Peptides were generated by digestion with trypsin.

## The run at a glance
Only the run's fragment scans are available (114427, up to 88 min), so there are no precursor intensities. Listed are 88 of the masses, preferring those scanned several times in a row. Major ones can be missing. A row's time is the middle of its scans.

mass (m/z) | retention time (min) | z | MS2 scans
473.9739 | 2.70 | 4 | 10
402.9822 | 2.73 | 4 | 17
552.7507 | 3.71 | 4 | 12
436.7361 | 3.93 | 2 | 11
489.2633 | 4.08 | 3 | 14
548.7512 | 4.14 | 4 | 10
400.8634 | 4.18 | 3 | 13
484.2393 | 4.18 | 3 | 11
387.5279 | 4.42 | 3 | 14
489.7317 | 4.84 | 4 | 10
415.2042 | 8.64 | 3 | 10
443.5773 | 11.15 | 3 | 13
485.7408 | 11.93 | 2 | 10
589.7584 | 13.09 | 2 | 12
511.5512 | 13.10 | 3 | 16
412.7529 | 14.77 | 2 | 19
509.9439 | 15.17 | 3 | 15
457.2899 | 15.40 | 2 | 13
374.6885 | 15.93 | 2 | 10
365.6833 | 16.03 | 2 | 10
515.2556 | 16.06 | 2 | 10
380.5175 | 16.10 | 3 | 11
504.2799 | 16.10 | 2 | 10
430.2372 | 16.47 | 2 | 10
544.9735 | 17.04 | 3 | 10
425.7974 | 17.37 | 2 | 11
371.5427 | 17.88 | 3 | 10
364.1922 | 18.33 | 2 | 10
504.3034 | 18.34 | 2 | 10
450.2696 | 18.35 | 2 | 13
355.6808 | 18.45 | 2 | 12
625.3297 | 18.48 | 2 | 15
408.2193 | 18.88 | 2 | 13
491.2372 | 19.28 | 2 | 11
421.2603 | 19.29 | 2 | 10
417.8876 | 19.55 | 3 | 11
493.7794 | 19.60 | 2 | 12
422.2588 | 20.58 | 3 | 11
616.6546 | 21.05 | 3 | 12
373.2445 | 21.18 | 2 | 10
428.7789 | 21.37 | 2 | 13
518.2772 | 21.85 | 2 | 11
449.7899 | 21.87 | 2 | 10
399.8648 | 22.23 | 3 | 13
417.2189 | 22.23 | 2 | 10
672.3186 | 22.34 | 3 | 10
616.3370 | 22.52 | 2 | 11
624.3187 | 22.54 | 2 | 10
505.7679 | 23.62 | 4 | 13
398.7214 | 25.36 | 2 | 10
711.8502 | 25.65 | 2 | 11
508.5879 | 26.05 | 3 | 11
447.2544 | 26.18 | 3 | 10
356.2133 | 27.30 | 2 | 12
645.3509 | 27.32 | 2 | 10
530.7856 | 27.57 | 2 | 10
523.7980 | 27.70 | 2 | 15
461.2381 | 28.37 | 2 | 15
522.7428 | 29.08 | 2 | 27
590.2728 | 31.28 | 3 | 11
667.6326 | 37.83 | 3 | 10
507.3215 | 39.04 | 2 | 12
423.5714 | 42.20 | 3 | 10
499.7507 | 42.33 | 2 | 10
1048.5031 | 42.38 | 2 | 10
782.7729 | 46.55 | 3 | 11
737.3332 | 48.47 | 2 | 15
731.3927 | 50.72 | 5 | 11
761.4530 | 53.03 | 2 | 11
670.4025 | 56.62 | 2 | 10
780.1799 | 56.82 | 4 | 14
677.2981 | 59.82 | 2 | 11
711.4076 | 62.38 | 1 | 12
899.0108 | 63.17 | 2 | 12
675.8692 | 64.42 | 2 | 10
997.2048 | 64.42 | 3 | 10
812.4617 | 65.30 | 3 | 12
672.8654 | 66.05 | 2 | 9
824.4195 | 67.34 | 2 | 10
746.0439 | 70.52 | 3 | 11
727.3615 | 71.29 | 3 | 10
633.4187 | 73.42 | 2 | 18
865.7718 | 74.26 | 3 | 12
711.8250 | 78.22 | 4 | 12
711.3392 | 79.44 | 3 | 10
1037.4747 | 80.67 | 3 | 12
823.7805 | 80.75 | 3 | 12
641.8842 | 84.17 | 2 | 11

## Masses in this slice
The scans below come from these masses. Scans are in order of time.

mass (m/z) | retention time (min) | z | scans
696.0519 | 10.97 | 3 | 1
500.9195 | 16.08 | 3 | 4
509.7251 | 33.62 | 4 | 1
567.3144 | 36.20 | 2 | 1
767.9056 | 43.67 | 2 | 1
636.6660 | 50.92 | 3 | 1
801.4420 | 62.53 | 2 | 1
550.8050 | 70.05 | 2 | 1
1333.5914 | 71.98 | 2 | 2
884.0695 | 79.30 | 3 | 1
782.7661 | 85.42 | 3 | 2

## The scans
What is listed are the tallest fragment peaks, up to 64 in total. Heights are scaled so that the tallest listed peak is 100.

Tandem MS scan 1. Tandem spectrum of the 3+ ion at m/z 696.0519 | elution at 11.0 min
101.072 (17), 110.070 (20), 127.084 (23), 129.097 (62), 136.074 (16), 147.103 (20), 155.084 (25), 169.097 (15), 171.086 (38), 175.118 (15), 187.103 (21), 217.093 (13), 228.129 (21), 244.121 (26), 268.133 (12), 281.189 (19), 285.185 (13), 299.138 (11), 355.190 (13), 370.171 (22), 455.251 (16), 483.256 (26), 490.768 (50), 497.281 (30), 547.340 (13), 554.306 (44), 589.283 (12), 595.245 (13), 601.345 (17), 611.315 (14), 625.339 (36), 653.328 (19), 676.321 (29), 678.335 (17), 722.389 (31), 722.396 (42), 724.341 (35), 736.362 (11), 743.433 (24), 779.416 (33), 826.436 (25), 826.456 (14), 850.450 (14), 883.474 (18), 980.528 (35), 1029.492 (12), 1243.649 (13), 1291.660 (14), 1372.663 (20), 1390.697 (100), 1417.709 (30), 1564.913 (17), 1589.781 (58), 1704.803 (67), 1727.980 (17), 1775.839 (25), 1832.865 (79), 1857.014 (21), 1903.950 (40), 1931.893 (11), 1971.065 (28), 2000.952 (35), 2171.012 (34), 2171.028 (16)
ID: INEYVQQQKPIPEELKK at M+2 (0.40)
Peak identities: immonium Q = 101.072, immonium Y = 136.074, y6+ = 743.433, y13+ = 1564.913, y14+ = 1727.980, y15+ = 1857.014, y16+ = 1971.065

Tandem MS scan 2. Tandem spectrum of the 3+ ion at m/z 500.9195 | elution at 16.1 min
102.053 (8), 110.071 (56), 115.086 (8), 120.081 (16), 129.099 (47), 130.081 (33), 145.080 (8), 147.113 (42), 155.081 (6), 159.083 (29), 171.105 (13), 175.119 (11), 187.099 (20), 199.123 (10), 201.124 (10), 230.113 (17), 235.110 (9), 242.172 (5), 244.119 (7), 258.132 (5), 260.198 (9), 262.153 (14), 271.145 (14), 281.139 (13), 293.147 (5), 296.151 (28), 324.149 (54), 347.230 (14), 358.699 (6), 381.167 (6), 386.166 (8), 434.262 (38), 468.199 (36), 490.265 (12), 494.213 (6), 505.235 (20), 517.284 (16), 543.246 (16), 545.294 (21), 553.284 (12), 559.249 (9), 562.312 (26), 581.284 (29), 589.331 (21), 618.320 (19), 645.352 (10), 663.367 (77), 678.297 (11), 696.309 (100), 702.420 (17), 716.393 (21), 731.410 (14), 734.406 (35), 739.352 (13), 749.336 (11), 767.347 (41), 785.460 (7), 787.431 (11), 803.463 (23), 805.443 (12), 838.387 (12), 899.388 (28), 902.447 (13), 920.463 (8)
ID: HWGSLDAATQSSIK (0.99)
Peak identities: immonium H = 110.071, y1+ = 147.113, internal-SL = 201.124, internal-TQ = 230.113, y2+ = 260.198, a2+ = 296.151, b2+ = 324.149, y3+ = 347.230, y7-H2O++ = 358.699, b3+ = 381.167, y4+ = 434.262, b4+ = 468.199, y10++ = 517.284, y5-NH3+ = 545.294, b5+ = 581.284, y6-H2O+ = 645.352, y6+ = 663.367, b6-H2O+ = 678.297, b6+ = 696.309, y7-H2O+ = 716.393, y7+ = 734.406, a7+ = 739.352, b7-H2O+ = 749.336, b7+ = 767.347, y8-H2O+ = 787.431, y8+ = 805.443, b8+ = 838.387, y9+ = 920.463

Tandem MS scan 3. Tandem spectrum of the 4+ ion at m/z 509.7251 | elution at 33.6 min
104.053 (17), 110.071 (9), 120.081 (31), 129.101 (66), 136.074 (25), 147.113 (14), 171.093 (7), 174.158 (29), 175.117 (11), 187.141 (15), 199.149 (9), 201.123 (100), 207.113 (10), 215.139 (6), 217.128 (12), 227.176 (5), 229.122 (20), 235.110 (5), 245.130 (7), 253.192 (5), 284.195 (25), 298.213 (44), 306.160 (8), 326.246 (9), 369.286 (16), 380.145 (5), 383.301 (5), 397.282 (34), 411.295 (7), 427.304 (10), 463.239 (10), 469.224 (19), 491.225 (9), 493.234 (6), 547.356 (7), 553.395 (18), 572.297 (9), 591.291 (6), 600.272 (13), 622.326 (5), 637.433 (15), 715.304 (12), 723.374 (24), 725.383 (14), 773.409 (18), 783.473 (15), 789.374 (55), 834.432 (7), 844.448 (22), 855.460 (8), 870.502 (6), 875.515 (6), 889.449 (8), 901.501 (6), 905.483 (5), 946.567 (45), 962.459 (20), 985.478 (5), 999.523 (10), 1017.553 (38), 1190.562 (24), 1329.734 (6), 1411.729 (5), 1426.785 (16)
ID: PFITHHNDLDMDMYMR (0.95)
Peak identities: immonium M = 104.053, immonium H = 110.071, immonium F = 120.081, immonium Y = 136.074, y1+ = 175.117, b2+ = 245.130, y2+ = 306.160, y3+ = 469.224, y4+ = 600.272, y5+ = 715.304, b8+ = 962.459, b10+ = 1190.562

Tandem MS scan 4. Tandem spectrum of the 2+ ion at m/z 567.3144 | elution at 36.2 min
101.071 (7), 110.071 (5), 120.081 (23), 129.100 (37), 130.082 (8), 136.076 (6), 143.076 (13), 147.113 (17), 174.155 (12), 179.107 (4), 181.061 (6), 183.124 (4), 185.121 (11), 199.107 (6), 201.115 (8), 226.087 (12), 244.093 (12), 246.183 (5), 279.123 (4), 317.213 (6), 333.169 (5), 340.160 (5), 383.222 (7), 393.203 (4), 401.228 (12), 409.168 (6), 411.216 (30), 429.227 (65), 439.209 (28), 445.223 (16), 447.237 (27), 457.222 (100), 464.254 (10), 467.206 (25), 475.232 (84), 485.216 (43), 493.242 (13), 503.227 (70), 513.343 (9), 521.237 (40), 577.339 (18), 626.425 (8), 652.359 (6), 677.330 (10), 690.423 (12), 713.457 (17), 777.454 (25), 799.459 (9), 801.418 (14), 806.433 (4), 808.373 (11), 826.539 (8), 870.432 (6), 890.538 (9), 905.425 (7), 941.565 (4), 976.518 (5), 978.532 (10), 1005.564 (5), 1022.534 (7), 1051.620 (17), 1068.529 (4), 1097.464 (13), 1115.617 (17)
ID: QDLSLIM[Oxidation]AVK (0.90)
Peak identities: a1+ = 101.071, y1+ = 147.113, b2+ = 244.093, y2+ = 246.183, y4+ = 464.254, y5-CH4SO+ = 513.343, y5+ = 577.339, y6-CH4SO+ = 626.425, y6+ = 690.423, y7-CH4SO+ = 713.457, y7+ = 777.454, y8-CH4SO+ = 826.539, b8-H2O+ = 870.432, y8+ = 890.538, y9-CH4SO+ = 941.565, y9+ = 1005.564

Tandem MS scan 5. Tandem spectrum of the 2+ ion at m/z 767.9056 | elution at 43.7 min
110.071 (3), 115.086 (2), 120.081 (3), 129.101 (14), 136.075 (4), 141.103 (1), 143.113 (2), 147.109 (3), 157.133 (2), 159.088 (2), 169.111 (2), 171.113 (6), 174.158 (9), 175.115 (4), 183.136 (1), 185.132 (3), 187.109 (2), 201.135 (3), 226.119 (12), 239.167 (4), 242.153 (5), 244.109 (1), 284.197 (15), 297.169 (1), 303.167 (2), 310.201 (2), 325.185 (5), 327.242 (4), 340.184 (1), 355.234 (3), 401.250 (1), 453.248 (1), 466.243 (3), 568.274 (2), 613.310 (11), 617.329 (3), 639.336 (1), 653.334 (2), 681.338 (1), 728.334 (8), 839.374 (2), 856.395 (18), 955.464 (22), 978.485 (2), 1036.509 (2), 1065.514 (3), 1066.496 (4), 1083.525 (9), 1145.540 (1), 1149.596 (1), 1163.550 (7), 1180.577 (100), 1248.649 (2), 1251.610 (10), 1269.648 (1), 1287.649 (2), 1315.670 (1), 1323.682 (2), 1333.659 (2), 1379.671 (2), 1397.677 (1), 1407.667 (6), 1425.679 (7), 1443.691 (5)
ID: LGLAPQVQDFYQR (0.99)
Peak identities: immonium F = 120.081, immonium Y = 136.075, b2+ = 171.113, internal-PQ = 226.119, b3+ = 284.197, internal-PQV = 325.185, a4+ = 327.242, b4+ = 355.234, internal-PQVQ = 453.248, y3+ = 466.243, internal-PQVQD = 568.274, y4+ = 613.310, y5+ = 728.334, y6-NH3+ = 839.374, y6+ = 856.395, y7+ = 955.464, y8-H2O+ = 1065.514, y8-NH3+ = 1066.496, y8+ = 1083.525, y9-NH3+ = 1163.550, y9+ = 1180.577, y10+ = 1251.610

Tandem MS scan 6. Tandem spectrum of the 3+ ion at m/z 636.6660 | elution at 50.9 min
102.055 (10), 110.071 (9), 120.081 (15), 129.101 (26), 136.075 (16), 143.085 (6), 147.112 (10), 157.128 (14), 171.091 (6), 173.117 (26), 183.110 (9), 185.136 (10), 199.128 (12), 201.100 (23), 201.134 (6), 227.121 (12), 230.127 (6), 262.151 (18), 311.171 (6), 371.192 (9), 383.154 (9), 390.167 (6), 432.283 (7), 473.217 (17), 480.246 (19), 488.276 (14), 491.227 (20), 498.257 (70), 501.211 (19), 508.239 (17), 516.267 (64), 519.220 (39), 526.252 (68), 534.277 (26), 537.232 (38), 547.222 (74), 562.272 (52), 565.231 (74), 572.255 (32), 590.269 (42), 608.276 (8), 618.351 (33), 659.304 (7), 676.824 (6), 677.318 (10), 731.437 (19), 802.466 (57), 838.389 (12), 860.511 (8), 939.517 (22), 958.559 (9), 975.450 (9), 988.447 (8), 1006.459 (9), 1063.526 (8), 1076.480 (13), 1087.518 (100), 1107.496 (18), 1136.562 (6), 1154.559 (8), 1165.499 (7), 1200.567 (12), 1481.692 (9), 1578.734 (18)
ID: EAAEYLASNGVAIADLATK at M+1 (0.90)
Peak identities: a1+ = 102.055, y1-H2O+ = 129.101, immonium Y = 136.075, y1+ = 147.112, internal-AIAD = 371.192, b4-H2O+ = 383.154, y4+ = 432.283, y6+ = 618.351, b6-H2O+ = 659.304, b6+ = 677.318, y7+ = 731.437, y8+ = 802.466, y10+ = 958.559, b10-H2O+ = 988.447, b10+ = 1006.459, b11-H2O+ = 1087.518

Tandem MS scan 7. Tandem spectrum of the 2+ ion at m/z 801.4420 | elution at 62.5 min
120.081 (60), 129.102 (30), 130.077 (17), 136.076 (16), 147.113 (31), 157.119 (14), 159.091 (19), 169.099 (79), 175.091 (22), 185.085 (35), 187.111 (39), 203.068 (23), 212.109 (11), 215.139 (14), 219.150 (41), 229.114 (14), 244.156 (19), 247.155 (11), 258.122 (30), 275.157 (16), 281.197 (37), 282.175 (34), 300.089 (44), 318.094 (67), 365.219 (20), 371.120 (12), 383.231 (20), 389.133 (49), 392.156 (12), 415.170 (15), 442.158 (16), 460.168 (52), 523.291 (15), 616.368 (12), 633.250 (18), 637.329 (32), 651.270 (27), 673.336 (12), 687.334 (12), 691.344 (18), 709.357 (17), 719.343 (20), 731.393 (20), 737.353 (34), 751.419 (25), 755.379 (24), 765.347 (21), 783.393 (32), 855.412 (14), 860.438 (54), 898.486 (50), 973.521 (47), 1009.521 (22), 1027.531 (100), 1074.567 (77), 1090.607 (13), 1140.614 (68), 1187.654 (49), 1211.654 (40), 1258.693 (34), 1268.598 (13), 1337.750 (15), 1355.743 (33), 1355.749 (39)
ID: FVPALTIEDNLLEK (0.90)
Peak identities: immonium F = 120.081, y1-H2O+ = 129.102, y1+ = 147.113, a2+ = 219.150, internal-PALT = 383.231, y5+ = 616.368, y6+ = 731.393, y7+ = 860.438, y8+ = 973.521, y9+ = 1074.567, y10+ = 1187.654, y11+ = 1258.693, y12+ = 1355.743

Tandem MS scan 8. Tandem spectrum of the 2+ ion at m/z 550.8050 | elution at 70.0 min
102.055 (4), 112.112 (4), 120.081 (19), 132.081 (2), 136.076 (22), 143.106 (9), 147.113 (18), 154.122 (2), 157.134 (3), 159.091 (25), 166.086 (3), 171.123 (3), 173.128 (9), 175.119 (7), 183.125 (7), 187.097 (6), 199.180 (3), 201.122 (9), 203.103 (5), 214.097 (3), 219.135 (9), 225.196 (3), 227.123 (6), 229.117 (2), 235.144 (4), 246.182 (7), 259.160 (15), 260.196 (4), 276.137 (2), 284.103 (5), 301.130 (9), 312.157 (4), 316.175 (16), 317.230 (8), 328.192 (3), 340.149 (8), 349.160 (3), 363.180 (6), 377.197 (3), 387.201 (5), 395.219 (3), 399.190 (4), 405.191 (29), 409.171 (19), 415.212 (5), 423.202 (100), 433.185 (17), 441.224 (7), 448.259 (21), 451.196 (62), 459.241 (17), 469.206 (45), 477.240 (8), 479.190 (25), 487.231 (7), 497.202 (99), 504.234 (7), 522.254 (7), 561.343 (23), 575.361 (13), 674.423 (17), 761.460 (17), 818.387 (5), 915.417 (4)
ID: [Gln->pyro-Glu]-QDLSLIMAVK (0.99)
Peak identities: y1+ = 147.113, y2+ = 246.182, a3+ = 312.157, b3+ = 340.149, b4-H2O+ = 409.171, y4+ = 448.259, b5-H2O+ = 522.254, y5+ = 561.343, y6+ = 674.423, y7+ = 761.460

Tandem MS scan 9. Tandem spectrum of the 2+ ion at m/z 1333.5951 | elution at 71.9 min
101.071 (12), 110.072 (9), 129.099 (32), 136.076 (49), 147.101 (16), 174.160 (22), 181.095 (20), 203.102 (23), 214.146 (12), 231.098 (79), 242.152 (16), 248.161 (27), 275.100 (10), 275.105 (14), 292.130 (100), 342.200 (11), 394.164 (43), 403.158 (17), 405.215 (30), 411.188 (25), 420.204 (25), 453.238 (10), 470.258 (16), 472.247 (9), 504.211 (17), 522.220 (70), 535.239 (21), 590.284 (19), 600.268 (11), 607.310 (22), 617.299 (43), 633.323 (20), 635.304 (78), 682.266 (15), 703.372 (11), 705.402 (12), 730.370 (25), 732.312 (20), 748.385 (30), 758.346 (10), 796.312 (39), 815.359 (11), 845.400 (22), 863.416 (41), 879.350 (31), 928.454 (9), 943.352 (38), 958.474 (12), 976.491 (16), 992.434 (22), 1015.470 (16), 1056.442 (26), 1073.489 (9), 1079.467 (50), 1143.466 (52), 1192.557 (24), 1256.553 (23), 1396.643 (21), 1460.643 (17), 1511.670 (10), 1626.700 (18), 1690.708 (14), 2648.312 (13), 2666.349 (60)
ID: TEYQLLDIDDGFLSLM[Oxidation]NM[Oxidation]DGDTK (0.99)
Peak identities: immonium Q = 101.071, immonium Y = 136.076, a2+ = 203.102, b2+ = 231.098, internal-QL = 242.152, y2+ = 248.161, internal-YQ = 292.130, b3+ = 394.164, internal-YQL = 405.215, y4+ = 420.204, internal-QLLD = 470.258, b4-H2O+ = 504.211, b4+ = 522.220, y5+ = 535.239, a5+ = 607.310, b5-H2O+ = 617.299, b5+ = 635.304, y6+ = 682.266, b6-H2O+ = 730.370, y7-CH4SO+ = 732.312, b6+ = 748.385, y7+ = 796.312, b7-H2O+ = 845.400, b7+ = 863.416, y8-CH4SO+ = 879.350, y8+ = 943.352, b8-H2O+ = 958.474, b8+ = 976.491, y9-CH4SO+ = 992.434, y9+ = 1056.442, y10-CH4SO+ = 1079.467, y10+ = 1143.466, y11-CH4SO+ = 1192.557, y11+ = 1256.553, y13-CH4SO+ = 1396.643, y13+ = 1460.643, y14-CH4SO+ = 1511.670, y15-CH4SO+ = 1626.700, y15+ = 1690.708

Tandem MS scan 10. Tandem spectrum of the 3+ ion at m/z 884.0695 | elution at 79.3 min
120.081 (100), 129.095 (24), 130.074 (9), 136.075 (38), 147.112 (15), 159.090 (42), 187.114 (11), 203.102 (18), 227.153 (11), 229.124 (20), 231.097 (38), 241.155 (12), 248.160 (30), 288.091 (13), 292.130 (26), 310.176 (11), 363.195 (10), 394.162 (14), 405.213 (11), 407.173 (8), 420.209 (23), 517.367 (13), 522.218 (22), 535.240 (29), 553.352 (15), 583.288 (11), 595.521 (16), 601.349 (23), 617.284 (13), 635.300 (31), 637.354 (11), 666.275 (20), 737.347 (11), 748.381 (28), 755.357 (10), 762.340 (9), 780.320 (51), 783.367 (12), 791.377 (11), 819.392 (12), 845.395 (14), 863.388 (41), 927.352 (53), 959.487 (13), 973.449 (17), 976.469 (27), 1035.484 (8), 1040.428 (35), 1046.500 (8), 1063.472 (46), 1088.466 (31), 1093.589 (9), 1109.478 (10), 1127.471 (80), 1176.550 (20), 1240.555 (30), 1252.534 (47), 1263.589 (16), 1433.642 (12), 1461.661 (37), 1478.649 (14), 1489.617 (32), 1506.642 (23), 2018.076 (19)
Relative to scan 9, this peptide measures about 15.99 Da lighter. The peaks in common include scan 9's b2+, b3+, b4+, b5+, b6+, y2+, y4+ and y5+. Moved by the same mass: scan 9's y6+ to 666.275, y7+ to 780.320, y8+ to 927.352, y10+ to 1127.471, y11+ to 1240.555.
ID: TEYQLLDIDDGFLSLM[Oxidation]NMDGDTK (0.99)
Peak identities: immonium F = 120.081, immonium Y = 136.075, y1+ = 147.112, a2+ = 203.102, b2+ = 231.097, y2+ = 248.160, internal-YQ = 292.130, b3+ = 394.162, internal-YQL = 405.213, y4+ = 420.209, b4+ = 522.218, y5+ = 535.240, b5-H2O+ = 617.284, b5+ = 635.300, y6+ = 666.275, b6+ = 748.381, y7+ = 780.320, b7-H2O+ = 845.395, y8+ = 927.352, y9+ = 1040.428, y10-CH4SO+ = 1063.472, y10+ = 1127.471, y11-CH4SO+ = 1176.550, y11+ = 1240.555, b11+ = 1263.589

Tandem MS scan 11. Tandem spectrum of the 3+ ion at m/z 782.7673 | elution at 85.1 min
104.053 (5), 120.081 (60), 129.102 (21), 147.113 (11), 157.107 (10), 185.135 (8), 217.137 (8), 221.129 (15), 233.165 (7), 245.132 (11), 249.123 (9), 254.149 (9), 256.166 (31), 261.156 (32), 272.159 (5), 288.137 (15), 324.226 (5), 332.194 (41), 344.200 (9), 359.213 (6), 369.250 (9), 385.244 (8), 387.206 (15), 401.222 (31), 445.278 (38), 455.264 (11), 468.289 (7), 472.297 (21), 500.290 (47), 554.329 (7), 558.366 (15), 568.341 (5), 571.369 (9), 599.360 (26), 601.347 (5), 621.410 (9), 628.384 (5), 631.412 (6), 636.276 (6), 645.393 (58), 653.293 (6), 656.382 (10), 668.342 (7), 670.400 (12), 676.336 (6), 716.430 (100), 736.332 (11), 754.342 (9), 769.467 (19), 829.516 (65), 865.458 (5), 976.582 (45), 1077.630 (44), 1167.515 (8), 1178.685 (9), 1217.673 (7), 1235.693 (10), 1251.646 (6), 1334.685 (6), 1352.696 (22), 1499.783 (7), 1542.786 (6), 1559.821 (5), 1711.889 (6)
ID: VGVMLVGLGGNNGTTFLASILANK (0.99)
Peak identities: immonium M = 104.053, immonium F = 120.081, a2+ = 129.102, y1+ = 147.113, internal-ML-CO = 217.137, internal-TF-CO = 221.129, internal-ML = 245.132, internal-TF = 249.123, internal-LAS-H2O = 254.149, b3+ = 256.166, y2+ = 261.156, internal-LAS = 272.159, internal-GVM = 288.137, y3+ = 332.194, internal-VML = 344.200, a4+ = 359.213, internal-LASI = 385.244, b4+ = 387.206, internal-GVML = 401.222, y4+ = 445.278, a5+ = 472.297, b5+ = 500.290, y5+ = 558.366, a6+ = 571.369, b6+ = 599.360, a7+ = 628.384, y6+ = 645.393, b7+ = 656.382, y7+ = 716.430, b8+ = 769.467, y8+ = 829.516, y18-H2O++ = 865.458, y9+ = 976.582, y10+ = 1077.630, y11+ = 1178.685, y12+ = 1235.693, b14-H2O+ = 1251.646, b15-H2O+ = 1352.696, b16-H2O+ = 1499.783, y16-H2O+ = 1559.821

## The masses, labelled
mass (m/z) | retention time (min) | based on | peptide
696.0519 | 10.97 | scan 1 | INEYVQQQKPIPEELKK at M+2 (only a guess)
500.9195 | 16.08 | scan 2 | HWGSLDAATQSSIK
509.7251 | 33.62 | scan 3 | PFITHHNDLDMDMYMR
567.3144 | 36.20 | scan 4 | QDLSLIM[Oxidation]AVK
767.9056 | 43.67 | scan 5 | LGLAPQVQDFYQR
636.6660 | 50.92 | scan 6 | EAAEYLASNGVAIADLATK at M+1
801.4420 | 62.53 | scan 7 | FVPALTIEDNLLEK
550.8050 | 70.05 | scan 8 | [Gln->pyro-Glu]-QDLSLIMAVK
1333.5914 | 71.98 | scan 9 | TEYQLLDIDDGFLSLM[Oxidation]NM[Oxidation]DGDTK
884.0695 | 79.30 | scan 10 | TEYQLLDIDDGFLSLM[Oxidation]NMDGDTK
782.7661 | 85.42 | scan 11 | VGVMLVGLGGNNGTTFLASILANK